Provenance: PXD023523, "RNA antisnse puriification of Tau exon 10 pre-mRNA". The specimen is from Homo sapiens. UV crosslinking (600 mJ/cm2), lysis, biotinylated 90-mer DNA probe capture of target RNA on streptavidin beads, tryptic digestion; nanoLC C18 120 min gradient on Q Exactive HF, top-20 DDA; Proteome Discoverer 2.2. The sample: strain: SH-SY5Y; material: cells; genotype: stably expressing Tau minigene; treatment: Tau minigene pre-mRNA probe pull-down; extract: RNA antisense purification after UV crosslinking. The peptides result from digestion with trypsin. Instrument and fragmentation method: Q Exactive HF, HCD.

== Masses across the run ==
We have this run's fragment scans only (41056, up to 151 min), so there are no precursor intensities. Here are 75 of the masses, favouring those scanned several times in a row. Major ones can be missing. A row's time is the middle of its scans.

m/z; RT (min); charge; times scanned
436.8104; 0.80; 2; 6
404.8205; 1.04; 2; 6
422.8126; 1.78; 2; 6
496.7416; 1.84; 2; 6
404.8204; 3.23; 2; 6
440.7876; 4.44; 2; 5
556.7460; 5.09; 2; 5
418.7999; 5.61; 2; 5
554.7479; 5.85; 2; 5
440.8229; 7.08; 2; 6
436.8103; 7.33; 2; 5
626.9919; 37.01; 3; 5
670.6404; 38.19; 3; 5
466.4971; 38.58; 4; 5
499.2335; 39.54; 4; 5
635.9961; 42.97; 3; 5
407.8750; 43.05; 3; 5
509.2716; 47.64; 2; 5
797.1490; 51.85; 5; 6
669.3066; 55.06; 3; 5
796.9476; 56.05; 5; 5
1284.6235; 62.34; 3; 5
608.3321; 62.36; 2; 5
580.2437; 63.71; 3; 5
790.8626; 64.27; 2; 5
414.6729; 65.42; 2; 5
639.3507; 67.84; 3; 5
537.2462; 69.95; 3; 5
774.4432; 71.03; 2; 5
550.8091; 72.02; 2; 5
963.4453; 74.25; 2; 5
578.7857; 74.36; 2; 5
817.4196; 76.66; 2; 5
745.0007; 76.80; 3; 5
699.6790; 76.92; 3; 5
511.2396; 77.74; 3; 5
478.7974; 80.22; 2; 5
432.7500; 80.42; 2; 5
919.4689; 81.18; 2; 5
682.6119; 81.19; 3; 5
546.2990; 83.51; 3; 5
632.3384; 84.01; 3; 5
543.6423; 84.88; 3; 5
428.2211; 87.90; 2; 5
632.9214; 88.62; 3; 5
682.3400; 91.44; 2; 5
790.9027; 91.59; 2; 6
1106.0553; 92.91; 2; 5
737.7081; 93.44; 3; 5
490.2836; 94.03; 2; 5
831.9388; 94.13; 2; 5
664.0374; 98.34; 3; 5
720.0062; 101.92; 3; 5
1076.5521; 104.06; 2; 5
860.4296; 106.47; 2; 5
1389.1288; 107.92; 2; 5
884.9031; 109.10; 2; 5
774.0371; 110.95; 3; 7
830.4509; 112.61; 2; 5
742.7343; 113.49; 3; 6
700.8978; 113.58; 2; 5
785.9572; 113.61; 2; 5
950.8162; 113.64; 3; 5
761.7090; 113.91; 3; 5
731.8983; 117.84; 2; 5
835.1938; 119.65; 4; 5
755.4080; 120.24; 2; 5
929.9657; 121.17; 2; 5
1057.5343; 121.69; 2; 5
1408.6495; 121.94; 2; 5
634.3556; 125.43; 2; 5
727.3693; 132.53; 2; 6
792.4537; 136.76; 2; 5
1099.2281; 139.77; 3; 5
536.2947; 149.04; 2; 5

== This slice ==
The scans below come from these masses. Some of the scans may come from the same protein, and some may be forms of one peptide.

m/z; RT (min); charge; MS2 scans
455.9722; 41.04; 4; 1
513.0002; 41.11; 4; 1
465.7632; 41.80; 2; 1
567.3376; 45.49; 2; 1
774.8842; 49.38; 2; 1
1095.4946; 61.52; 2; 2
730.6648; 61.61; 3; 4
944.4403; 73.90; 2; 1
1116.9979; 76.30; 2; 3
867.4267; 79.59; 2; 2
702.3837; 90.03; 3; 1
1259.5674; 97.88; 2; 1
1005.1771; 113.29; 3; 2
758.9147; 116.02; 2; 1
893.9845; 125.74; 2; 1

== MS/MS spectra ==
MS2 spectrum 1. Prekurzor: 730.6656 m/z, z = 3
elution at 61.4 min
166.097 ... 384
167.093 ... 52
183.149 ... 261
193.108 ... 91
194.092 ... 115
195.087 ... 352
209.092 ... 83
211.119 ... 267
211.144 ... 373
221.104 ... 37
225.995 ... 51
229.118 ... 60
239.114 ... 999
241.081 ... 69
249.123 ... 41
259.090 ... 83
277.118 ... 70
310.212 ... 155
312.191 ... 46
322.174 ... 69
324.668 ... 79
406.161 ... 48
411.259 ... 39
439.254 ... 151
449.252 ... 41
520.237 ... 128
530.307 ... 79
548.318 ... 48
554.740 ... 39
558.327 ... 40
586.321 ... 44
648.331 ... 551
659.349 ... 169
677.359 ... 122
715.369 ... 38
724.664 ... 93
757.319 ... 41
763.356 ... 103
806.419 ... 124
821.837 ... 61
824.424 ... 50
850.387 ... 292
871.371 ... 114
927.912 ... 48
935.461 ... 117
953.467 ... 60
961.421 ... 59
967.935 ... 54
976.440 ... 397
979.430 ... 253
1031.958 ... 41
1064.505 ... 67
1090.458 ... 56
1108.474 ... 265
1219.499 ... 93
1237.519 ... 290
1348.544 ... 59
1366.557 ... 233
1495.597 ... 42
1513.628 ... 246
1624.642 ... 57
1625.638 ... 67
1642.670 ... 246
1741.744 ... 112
Potential peptides:
- HTPLVEFEEEESDKRESE, firm
Fragment ions: 239.114 (b2) | 648.331 (y5) | 976.440 (y16(2+)) | 211.144 (int. PL) | 850.387 (y7) | 1237.519 (y10) | 211.119 (a2) | 1108.474 (y9) | 183.149 (int. PL-CO) | 979.430 (y8) | 1642.670 (y13) | 1513.628 (y12) | 1366.557 (y11) | 659.349 (b6-H2O) | 310.212 (int. PLV) | 439.254 (int. PLVE) | 520.237 (y4) | 806.419 (b7-H2O) | 677.359 (b6) | 935.461 (b8-H2O) | 871.371 (y14(2+)) | 1741.744 (y14) | 763.356 (y6) | 1219.499 (y10-H2O) | 724.664 (parent-H2O(3+)) | 259.090 (int. EE) | 324.668 (y5(2+)) | 530.307 (b5-H2O) | 277.118 (int. EF) | 241.081 (int. EE-H2O) | 1625.638 (y13-NH3) | 1064.505 (b9-H2O) | 821.837 (y13(2+)) | 229.118 (int. VE) | 953.467 (b8) | 1348.544 (y11-H2O) | 961.421 (y8-H2O) | 1090.458 (y9-H2O) | 967.935 (y16-NH3(2+)) | 824.424 (b7) | 927.912 (y15(2+)) | 548.318 (b5) | 406.161 (int. EFE) | 312.191 (int. TPL) | 586.321 (int. PLVEF) | 757.319 (y12(2+)) | 249.123 (int. EF-CO) | 449.252 (b4) | 554.740 (y9(2+)) | 411.259 (int. TPLV) | 715.369 (int. PLVEFE) | 221.104 (b2-H2O)

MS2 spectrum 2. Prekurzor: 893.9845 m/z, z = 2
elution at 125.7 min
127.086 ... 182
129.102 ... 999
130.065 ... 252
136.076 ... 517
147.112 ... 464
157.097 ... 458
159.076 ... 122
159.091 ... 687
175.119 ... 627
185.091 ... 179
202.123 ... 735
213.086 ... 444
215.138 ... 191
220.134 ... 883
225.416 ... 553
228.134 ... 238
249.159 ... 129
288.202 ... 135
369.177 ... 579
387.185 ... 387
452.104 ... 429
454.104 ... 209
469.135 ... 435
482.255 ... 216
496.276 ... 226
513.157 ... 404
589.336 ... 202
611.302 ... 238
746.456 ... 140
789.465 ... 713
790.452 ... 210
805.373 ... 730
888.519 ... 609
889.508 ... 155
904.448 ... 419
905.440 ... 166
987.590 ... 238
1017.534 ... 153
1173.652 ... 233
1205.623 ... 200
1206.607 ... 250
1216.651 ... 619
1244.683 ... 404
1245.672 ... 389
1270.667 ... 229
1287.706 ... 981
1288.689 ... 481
Potential peptides:
- GVETIANDVVSLATK(carb)AR, good
Fragment ions: 129.102 (a2) | 1287.706 (y12) | 789.465 (y7) | 175.119 (y1) | 1216.651 (y11) | 888.519 (y8) | 369.177 (b4-H2O) | 157.097 (b2) | 387.185 (b4) | 987.590 (y9) | 1270.667 (y12-NH3) | 482.255 (b5-H2O) | 589.336 (y5)

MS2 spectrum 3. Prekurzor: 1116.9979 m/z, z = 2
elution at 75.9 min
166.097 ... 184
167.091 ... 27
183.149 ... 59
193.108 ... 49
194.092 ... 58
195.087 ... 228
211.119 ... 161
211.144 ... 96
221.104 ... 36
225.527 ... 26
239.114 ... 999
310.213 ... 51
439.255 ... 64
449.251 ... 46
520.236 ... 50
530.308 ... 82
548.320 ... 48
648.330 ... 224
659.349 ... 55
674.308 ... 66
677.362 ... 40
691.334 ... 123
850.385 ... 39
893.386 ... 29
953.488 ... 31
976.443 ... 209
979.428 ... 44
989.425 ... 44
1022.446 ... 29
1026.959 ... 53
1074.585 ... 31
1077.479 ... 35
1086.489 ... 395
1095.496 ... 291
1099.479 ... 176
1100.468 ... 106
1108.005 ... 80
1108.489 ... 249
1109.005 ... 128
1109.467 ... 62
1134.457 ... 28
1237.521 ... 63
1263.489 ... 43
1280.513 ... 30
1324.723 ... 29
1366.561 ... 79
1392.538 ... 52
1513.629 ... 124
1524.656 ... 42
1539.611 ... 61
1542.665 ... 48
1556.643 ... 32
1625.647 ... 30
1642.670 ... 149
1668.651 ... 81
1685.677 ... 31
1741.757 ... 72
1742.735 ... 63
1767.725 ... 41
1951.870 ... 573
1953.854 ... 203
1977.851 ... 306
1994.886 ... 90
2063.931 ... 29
Relative to scan 1, the neutral mass is about 43.01 Da heavier. Recurring here: that scan's b2, b4, b5, b6, b8 and y4. Shifted by that mass: scan 1's y5 to 691.334, y7 to 893.386, y8 to 1022.446, y10 to 1280.513, y12 to 1556.643.
Potential peptides:
- HTPLVEFEEEESDK(carb)RESE, good
Fragment ions: 239.114 (b2) | 1977.851 (y16-NH3) | 1108.489 (parent-NH3(2+)) | 211.119 (a2) | 691.334 (y5) | 211.144 (int. PL) | 1994.886 (y16) | 530.308 (b5-H2O) | 1668.651 (y13-NH3) | 1108.005 (parent-H2O(2+)) | 674.308 (y5-NH3) | 439.255 (int. PLVE) | 1539.611 (y12-NH3) | 183.149 (int. PL-CO) | 659.349 (b6-H2O) | 1392.538 (y11-NH3) | 310.213 (int. PLV) | 520.236 (y4) | 548.320 (b5) | 1542.665 (b13) | 449.251 (b4) | 989.425 (y16-NH3(2+)) | 1263.489 (y10-NH3) | 1524.656 (b13-H2O) | 1767.725 (y14-NH3) | 677.362 (b6) | 221.104 (b2-H2O) | 1556.643 (y12) | 953.488 (b8) | 1685.677 (y13) | 1280.513 (y10) | 893.386 (y7) | 1022.446 (y8) | 1134.457 (y9-NH3)

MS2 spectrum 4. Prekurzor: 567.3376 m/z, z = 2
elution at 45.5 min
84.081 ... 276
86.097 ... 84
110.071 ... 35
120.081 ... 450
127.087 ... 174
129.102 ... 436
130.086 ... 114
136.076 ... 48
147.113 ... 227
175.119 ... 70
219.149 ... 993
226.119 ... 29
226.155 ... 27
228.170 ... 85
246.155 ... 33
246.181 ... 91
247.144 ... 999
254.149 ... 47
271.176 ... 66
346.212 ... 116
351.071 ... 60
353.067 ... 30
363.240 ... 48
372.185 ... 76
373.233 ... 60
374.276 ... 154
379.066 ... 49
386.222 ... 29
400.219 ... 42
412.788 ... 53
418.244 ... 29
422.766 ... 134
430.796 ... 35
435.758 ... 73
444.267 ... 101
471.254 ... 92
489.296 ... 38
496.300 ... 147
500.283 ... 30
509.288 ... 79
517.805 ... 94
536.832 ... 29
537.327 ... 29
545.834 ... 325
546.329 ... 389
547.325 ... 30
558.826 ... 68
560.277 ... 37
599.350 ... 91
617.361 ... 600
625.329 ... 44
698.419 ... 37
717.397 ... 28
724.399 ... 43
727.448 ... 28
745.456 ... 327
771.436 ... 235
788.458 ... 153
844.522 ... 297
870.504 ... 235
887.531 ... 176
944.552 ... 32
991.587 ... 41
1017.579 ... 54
Potential peptides:
- VFVK(carb)AGDKVK, good
Fragment ions: 247.144 (b2) | 219.149 (a2) | 617.361 (y6) | 120.081 (immonium F) | 129.102 (y1-H2O) | 546.329 (y5) | 84.081 (immonium K-NH3) | 870.504 (y8-NH3) | 771.436 (y7-NH3) | 147.113 (y1) | 887.531 (y8) | 374.276 (y3) | 788.458 (y7) | 346.212 (b3) | 130.086 (y1-NH3) | 444.267 (y8(2+)) | 517.805 (y9(2+)) | 246.181 (y2) | 599.350 (y6-H2O) | 228.170 (y2-H2O) | 509.288 (y9-NH3(2+)) | 372.185 (b7-NH3(2+)) | 435.758 (y8-NH3(2+)) | 558.826 (parent-NH3(2+)) | 271.176 (int. VK(carb)) | 1017.579 (y9-NH3) | 400.219 (int. GDKV) | 500.283 (b4-NH3) | 386.222 (y7-NH3(2+)) | 418.244 (int. FVK(carb))

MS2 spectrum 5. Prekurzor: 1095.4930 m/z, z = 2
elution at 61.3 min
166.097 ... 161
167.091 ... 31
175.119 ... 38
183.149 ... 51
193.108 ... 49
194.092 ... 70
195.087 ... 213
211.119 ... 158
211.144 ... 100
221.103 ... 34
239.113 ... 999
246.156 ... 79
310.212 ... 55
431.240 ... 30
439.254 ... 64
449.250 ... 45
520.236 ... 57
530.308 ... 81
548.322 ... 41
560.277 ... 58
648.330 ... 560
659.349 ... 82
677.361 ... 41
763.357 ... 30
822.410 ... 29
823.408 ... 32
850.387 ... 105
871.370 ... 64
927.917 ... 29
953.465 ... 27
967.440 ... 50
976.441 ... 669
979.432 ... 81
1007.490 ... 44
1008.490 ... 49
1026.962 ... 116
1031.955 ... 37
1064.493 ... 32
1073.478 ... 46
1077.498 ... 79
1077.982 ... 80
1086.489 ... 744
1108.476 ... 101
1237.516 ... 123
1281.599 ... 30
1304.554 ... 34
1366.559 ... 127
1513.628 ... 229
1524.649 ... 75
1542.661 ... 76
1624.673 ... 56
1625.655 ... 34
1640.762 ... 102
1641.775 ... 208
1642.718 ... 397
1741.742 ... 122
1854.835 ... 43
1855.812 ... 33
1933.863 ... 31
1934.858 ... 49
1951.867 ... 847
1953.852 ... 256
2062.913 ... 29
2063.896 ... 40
The same neutral mass as scan 1, in a different charge state and at about the same time. Shared peaks include scan 1's y9, y10, y11, y12, y14, y14(2+), y15(2+) and y16(2+).
Potential peptides:
- HTPLVEFEEEESDKRESE, firm
Fragment ions: 239.113 (b2) | 1951.867 (y16) | 1086.489 (parent-H2O(2+)) | 976.441 (y16(2+)) | 648.330 (y5) | 1513.628 (y12) | 211.119 (a2) | 1366.559 (y11) | 1237.516 (y10) | 1741.742 (y14) | 1026.962 (y17(2+)) | 850.387 (y7) | 1108.476 (y9) | 211.144 (int. PL) | 659.349 (b6-H2O) | 530.308 (b5-H2O) | 979.432 (y8) | 1542.661 (b13) | 1524.649 (b13-H2O) | 439.254 (int. PLVE) | 871.370 (y14(2+)) | 520.236 (y4) | 1624.673 (y13-H2O) | 310.212 (int. PLV) | 183.149 (int. PL-CO) | 967.440 (y16-H2O(2+)) | 1934.858 (y16-NH3) | 449.250 (b4) | 1854.835 (y15) | 548.322 (b5) | 677.361 (b6) | 221.103 (b2-H2O) | 1625.655 (y13-NH3) | 1933.863 (y16-H2O) | 431.240 (b4-H2O) | 763.357 (y6) | 927.917 (y15(2+)) | 953.465 (b8)

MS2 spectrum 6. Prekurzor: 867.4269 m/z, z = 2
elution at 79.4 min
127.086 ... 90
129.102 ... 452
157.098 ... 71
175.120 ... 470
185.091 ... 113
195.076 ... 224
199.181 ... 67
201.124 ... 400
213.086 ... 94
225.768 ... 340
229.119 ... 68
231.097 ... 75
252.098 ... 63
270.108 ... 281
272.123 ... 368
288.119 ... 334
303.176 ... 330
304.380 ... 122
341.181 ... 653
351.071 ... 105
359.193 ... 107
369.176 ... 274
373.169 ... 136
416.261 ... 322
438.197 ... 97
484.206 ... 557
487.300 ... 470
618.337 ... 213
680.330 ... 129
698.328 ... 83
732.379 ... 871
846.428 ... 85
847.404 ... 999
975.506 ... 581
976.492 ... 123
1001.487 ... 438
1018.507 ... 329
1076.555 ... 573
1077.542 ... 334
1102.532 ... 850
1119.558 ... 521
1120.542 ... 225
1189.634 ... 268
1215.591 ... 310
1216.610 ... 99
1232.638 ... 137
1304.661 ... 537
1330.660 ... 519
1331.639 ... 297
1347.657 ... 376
Potential peptides:
- ETGVDLTK(carb)DNMALQR, good
Fragment ions: 847.404 (y7) | 732.379 (y6) | 1102.532 (y9-NH3) | 484.206 (b5-H2O) | 1119.558 (y9) | 175.120 (y1) | 487.300 (y4) | 129.102 (int. GV-CO) | 1001.487 (y8-NH3) | 201.124 (int. DL-CO) | 1347.657 (y11) | 272.123 (int. GVD) | 288.119 (b3) | 303.176 (y2) | 1018.507 (y8) | 416.261 (y3) | 270.108 (b3-H2O) | 369.176 (b4-H2O) | 618.337 (y5) | 1232.638 (y10) | 373.169 (int. TGVD) | 213.086 (b2-H2O) | 698.328 (b7-H2O) | 231.097 (b2) | 157.098 (int. GV) | 229.119 (int. DL)

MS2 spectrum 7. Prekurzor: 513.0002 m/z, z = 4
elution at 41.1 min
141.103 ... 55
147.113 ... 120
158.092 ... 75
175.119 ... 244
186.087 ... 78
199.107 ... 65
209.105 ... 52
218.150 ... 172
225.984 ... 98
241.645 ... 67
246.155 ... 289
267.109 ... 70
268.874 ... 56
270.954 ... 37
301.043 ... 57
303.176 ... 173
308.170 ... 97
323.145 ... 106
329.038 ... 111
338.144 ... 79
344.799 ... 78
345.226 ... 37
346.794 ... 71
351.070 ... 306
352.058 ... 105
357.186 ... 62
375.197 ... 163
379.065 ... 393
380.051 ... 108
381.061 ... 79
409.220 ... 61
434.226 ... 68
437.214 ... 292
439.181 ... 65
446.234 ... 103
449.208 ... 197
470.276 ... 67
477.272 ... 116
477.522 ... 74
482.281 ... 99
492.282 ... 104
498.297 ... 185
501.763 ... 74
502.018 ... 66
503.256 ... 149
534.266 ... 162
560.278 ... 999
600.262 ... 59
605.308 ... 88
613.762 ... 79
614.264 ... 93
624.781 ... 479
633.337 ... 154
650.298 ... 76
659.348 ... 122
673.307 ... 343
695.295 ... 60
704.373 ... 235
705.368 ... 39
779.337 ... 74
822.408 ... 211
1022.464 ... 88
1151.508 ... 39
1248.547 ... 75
Potential peptides:
- VAHEPVAPPEDKESESEAK, firm
Fragment ions: 624.781 (y11(2+)) | 673.307 (y12(2+)) | 437.214 (b4) | 704.373 (b7) | 449.208 (y12(3+)) | 218.150 (y2) | 534.266 (b5) | 633.337 (b6) | 147.113 (y1) | 308.170 (b3) | 1022.464 (y9) | 338.144 (int. AHE) | 650.298 (y6) | 1248.547 (y11) | 779.337 (y7) | 434.226 (y4) | 439.181 (int. PPED) | 409.220 (a4) | 209.105 (y4-NH3(2+)) | 1151.508 (y10)

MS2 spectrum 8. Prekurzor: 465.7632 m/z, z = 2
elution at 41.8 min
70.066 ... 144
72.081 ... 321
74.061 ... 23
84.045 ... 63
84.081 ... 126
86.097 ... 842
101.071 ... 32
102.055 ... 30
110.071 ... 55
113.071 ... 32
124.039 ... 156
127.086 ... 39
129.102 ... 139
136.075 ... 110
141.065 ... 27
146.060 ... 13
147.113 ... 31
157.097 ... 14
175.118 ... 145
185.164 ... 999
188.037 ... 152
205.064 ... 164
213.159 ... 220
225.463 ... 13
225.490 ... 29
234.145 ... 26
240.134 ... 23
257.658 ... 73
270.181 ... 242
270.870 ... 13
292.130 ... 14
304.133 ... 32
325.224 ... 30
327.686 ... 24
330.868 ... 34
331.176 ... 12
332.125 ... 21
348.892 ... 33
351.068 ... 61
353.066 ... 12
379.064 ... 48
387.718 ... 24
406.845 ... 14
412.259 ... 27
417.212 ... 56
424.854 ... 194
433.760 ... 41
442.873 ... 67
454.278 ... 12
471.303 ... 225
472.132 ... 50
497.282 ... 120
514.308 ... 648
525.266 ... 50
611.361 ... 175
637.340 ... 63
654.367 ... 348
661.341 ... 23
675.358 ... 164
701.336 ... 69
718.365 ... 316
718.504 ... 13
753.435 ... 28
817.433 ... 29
Potential peptides:
- LVGM(ox)PAK(carb)R, good
Fragment ions: 185.164 (a2) | 86.097 (immonium L/I) | 514.308 (y4) | 654.367 (y6-CH4SO) | 72.081 (immonium V) | 718.365 (y6) | 270.181 (b3) | 213.159 (b2) | 205.064 (int. GM(ox)) | 175.118 (y1) | 70.066 (immonium P) | 129.102 (int. VG-CO) | 497.282 (y4-NH3) | 257.658 (y4(2+)) | 701.336 (y6-NH3) | 417.212 (b4) | 433.760 (parent-CH4SO(2+)) | 304.133 (int. VGM(ox)) | 817.433 (y7) | 753.435 (y7-CH4SO) | 661.341 (y5) | 157.097 (int. VG) | 331.176 (y5(2+))

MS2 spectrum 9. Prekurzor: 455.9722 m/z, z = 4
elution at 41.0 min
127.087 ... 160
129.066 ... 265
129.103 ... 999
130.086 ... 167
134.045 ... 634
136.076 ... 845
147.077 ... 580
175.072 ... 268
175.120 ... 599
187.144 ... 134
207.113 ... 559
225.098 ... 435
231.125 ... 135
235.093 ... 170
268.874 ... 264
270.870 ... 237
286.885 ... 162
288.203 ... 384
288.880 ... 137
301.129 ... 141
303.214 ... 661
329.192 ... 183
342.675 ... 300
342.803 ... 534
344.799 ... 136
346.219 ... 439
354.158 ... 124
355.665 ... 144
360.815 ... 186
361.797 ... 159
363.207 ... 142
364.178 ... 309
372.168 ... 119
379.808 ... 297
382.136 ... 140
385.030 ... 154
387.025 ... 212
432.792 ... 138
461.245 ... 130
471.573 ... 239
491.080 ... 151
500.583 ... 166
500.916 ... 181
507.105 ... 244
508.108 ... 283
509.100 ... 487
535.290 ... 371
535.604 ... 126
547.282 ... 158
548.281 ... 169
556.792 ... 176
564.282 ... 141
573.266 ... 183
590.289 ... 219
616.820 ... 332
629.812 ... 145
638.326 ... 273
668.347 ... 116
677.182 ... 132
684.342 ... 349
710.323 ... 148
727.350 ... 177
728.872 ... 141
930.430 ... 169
Potential peptides:
- SSFSHYSGLKHEDK(carb)R, good
Fragment ions: 136.076 (immonium Y) | 175.120 (y1) | 147.077 (a2) | 346.219 (y2) | 364.178 (y5(2+)) | 638.326 (y10(2+)) | 175.072 (b2) | 471.573 (y11(3+)) | 590.289 (y4) | 329.192 (y2-NH3) | 573.266 (y4-NH3) | 500.916 (y12(3+)+i) | 727.350 (y5) | 556.792 (y9(2+)) | 548.281 (y9-NH3(2+)) | 500.583 (y12(3+)) | 710.323 (y5-NH3) | 629.812 (y10-NH3(2+)) | 355.665 (y5-NH3(2+)) | 382.136 (int. HED) | 231.125 (y3(2+)) | 461.245 (y3) | 354.158 (int. FSH-H2O) | 372.168 (int. FSH)

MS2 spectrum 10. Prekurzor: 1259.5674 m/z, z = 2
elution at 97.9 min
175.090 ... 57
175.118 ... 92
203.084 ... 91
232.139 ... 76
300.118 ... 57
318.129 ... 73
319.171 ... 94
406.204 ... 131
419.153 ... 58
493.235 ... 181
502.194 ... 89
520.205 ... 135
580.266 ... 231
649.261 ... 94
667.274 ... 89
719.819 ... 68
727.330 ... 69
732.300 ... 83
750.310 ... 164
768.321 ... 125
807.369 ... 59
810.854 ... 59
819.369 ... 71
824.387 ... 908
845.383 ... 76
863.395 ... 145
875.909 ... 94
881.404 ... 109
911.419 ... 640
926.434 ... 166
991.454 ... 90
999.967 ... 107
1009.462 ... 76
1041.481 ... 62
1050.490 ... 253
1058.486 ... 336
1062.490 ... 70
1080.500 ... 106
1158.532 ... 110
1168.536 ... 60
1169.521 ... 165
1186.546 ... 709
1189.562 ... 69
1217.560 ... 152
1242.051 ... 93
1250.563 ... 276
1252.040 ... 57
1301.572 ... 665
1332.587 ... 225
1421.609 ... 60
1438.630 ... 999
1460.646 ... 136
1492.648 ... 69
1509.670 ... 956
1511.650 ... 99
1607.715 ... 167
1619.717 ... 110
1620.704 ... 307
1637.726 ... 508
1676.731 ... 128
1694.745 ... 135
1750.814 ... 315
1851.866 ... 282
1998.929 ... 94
Potential peptides:
- AMTDTFTLQAHDQFSPFSSSSGR, firm
Fragment ions: 1438.630 (y13) | 1509.670 (y14) | 824.387 (y8) | 1186.546 (y11) | 1301.572 (y12) | 911.419 (y9) | 1637.726 (y15) | 1058.486 (y10) | 1750.814 (y16) | 1620.704 (y15-NH3) | 1851.866 (y17) | 1250.563 (parent-H2O(2+)) | 1050.490 (y19(2+)) | 580.266 (y6) | 1332.587 (b12) | 493.235 (y5) | 1607.715 (b14) | 926.434 (y17(2+)) | 1169.521 (y11-NH3) | 750.310 (b7-H2O) | 1217.560 (b11) | 863.395 (b8-H2O) | 1460.646 (b13) | 1694.745 (b15) | 520.205 (b5) | 406.204 (y4) | 1676.731 (b15-H2O) | 768.321 (b7) | 1158.532 (y21(2+)) | 1619.717 (y15-H2O) | 881.404 (b8) | 999.967 (y18(2+)) | 1080.500 (b10) | 875.909 (y16(2+)) | 1998.929 (y18) | 319.171 (y3) | 649.261 (b6-H2O) | 175.118 (y1) | 203.084 (b2) | 991.454 (b9-H2O) | 667.274 (b6) | 502.194 (b5-H2O) | 232.139 (y2) | 1009.462 (b9) | 318.129 (int. TDT) | 819.369 (y15(2+)) | 1062.490 (b10-H2O) | 727.330 (y7) | 1492.648 (y14-NH3) | 1189.562 (a11) | 719.819 (y13(2+)) | 1168.536 (y11-H2O) | 1421.609 (y13-NH3) | 807.369 (y8-NH3) | 810.854 (y15-NH3(2+)) | 175.090 (a2) | 300.118 (int. TDT-H2O)

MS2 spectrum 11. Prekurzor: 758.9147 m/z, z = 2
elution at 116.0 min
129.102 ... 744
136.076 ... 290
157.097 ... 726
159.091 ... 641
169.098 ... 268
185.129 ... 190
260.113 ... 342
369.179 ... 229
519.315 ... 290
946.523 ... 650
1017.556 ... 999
Compared with scan 2, the neutral mass is about 270.14 Da lighter. Recurring here: scan 2's b2. Moved by the same mass: that scan's y7 to 519.315 (y5 here), y11 to 946.523 (y9 here), y12 to 1017.556 (y10 here).
Potential peptides:
- GVETIANDVVSLATK, good
Fragment ions: 1017.556 (y10) | 129.102 (a2) | 157.097 (b2) | 946.523 (y9) | 519.315 (y5) | 369.179 (b4-H2O) | 185.129 (int. IA)

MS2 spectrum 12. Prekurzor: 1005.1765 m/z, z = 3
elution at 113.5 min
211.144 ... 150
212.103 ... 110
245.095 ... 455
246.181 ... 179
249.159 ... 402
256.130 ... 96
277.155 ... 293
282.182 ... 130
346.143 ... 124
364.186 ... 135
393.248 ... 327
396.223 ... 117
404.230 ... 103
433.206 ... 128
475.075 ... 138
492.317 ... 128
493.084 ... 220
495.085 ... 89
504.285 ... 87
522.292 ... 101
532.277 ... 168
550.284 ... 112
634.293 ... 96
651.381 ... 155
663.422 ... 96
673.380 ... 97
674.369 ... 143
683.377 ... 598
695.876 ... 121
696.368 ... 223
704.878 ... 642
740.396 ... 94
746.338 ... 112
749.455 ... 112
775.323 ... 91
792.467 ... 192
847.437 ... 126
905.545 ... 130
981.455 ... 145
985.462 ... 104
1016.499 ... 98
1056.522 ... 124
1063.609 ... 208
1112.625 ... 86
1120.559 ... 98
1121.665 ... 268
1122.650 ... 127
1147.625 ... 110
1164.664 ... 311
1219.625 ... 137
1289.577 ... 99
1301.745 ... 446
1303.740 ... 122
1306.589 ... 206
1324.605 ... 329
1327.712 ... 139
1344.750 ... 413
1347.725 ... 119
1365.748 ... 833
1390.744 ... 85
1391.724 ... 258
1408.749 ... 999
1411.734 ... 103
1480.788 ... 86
Potential peptides:
- YLSSVSSQETQGGPLAPM(ox)TGTIEK(carb)VFVK, good
Fragment ions: 1408.749 (y12) | 704.878 (y12(2+)) | 245.095 (int. PM(ox)) | 1344.750 (y12-CH4SO) | 249.159 (a2) | 1324.605 (b13) | 393.248 (y3) | 1164.664 (y10) | 277.155 (b2) | 1391.724 (y12-NH3) | 696.368 (y12-NH3(2+)) | 1063.609 (y9) | 1306.589 (b13-H2O) | 792.467 (y6) | 246.181 (y2) | 532.277 (b5-H2O) | 211.144 (int. PL) | 981.455 (b9) | 364.186 (b3) | 905.545 (y7) | 282.182 (int. PLA) | 433.206 (b4-H2O) | 492.317 (y4) | 346.143 (int. PM(ox)T) | 695.876 (y12-H2O(2+)) | 550.284 (b5) | 1147.625 (y10-NH3) | 212.103 (int. GGP) | 522.292 (a5) | 663.422 (y5) | 740.396 (y13(2+)) | 1390.744 (y12-H2O)

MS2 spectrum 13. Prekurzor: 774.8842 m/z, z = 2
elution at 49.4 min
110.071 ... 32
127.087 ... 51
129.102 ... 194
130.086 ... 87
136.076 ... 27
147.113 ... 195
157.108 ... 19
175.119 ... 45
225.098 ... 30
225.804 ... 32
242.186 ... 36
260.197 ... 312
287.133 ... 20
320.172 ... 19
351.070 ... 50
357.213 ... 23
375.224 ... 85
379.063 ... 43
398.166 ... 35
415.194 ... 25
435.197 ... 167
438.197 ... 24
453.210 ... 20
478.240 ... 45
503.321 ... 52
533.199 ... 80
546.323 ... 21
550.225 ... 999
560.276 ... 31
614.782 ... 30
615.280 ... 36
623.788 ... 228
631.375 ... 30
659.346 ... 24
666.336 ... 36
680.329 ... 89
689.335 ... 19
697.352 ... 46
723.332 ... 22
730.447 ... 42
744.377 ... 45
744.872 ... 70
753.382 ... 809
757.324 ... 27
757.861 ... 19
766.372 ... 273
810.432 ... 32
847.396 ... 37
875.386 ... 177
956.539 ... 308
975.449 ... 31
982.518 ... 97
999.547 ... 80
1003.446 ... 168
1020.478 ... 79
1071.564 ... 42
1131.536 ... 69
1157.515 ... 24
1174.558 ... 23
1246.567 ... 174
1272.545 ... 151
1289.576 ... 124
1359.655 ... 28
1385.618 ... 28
Potential peptides:
- RYDDPEVQK(carb)DIK, good
Fragment ions: 550.225 (b4) | 260.197 (y2) | 766.372 (parent-NH3(2+)) | 147.113 (y1) | 129.102 (y1-H2O) | 875.386 (b7) | 1003.446 (b8) | 435.197 (b3) | 1272.545 (b10-NH3) | 1289.576 (b10) | 982.518 (y8-NH3) | 130.086 (y1-NH3) | 375.224 (y3) | 533.199 (b4-NH3) | 999.547 (y8) | 847.396 (a7) | 242.186 (y2-H2O) | 975.449 (a8) | 136.076 (immonium Y) | 415.194 (int. QK(carb)D) | 1157.515 (b9-NH3) | 438.197 (b7(2+)) | 357.213 (y3-H2O) | 546.323 (y4) | 287.133 (int. K(carb)D) | 320.172 (b2)

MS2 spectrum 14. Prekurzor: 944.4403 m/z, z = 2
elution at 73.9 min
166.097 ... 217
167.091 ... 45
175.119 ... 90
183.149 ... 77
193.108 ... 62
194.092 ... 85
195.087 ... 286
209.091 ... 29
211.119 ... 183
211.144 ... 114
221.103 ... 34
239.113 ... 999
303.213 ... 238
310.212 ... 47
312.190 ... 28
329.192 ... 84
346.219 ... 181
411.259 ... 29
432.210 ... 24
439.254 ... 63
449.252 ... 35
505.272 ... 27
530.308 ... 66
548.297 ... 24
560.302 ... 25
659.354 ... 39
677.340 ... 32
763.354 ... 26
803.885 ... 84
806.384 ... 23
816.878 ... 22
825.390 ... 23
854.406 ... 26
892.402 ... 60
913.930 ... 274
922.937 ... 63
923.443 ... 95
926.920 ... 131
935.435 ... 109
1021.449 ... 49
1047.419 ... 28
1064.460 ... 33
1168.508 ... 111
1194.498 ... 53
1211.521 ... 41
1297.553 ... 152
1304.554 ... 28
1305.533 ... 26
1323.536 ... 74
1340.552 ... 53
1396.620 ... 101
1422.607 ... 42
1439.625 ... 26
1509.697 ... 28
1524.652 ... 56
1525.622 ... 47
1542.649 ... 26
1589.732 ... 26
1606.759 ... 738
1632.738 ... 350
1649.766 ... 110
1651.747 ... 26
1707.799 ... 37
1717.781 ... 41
Potential peptides: unassigned

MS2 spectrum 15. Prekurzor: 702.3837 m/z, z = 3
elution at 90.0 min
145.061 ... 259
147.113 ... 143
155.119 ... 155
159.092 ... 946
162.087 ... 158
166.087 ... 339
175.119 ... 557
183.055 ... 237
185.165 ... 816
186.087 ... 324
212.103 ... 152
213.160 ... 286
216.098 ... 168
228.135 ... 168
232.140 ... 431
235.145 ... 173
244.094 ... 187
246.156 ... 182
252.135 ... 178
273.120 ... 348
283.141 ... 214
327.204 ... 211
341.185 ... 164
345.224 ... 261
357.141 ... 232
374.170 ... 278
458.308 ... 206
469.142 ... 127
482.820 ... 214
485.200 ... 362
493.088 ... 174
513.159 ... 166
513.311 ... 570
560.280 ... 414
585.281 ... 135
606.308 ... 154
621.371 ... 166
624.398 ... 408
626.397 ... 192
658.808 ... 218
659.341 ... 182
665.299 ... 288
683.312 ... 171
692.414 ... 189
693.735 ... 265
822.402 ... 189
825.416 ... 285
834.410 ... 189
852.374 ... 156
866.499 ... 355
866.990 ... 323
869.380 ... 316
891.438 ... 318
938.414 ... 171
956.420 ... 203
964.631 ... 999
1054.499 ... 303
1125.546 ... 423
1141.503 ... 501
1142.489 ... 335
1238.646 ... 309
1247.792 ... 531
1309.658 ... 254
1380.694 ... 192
Potential peptides:
- SDK(carb)PNASDPSVPLKIPLQR, speculative
Fragment ions: 964.631 (y8) | 513.311 (y4) | 175.119 (y1) | 1247.792 (y11) | 1141.503 (b11) | 624.398 (y11(2+)) | 485.200 (int. PNASD) | 866.499 (y16(2+)) | 273.120 (int. NAS) | 374.170 (b3) | 357.141 (b3-NH3) | 283.141 (int. PNA) | 482.820 (y8(2+)) | 626.397 (y5)

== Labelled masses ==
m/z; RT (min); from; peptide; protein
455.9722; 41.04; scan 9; SSFSHYSGLKHEDK(carb)R; SERBP1
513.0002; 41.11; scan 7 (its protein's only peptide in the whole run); VAHEPVAPPEDKESESEAK; CDS2 (rests on one peptide)
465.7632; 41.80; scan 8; LVGM(ox)PAK(carb)R; HSPA9
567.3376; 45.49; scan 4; VFVK(carb)AGDKVK; MCCC1
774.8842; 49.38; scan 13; RYDDPEVQK(carb)DIK; HSPA9
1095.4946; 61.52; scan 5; HTPLVEFEEEESDKRESE; MCCC1
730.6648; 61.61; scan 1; HTPLVEFEEEESDKRESE; MCCC1
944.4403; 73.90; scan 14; unlabelled; -
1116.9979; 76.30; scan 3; HTPLVEFEEEESDK(carb)RESE; MCCC1
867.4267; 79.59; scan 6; ETGVDLTK(carb)DNMALQR; HSPA9
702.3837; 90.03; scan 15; SDK(carb)PNASDPSVPLKIPLQR (only a guess); MGME1, if the peptide is right
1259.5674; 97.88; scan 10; AMTDTFTLQAHDQFSPFSSSSGR; MCCC1
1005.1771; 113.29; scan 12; YLSSVSSQETQGGPLAPM(ox)TGTIEK(carb)VFVK; MCCC1
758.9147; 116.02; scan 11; GVETIANDVVSLATK; DLAT
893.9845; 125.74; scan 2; GVETIANDVVSLATK(carb)AR; DLAT

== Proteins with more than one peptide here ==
- Scans 1, 3, 4, 5, 10 and 12: 4 peptides of Methylcrotonoyl-CoA carboxylase subunit alpha, mitochondrial (MCCC1, Q96RQ3). These scans cover residues 521-543, 636-669 and 708-725 of its 725 residues.
- Scans 2 and 11: 2 peptides of Dihydrolipoyllysine-residue acetyltransferase component of pyruvate dehydrogenase complex, mitochondrial (DLAT, P10515). These scans cover residues 533-549 of its 647 residues.
- Scans 6, 8 and 13: 3 peptides of Stress-70 protein, mitochondrial (HSPA9, P38646). These scans cover residues 100-107, 127-138 and 293-307 of its 679 residues.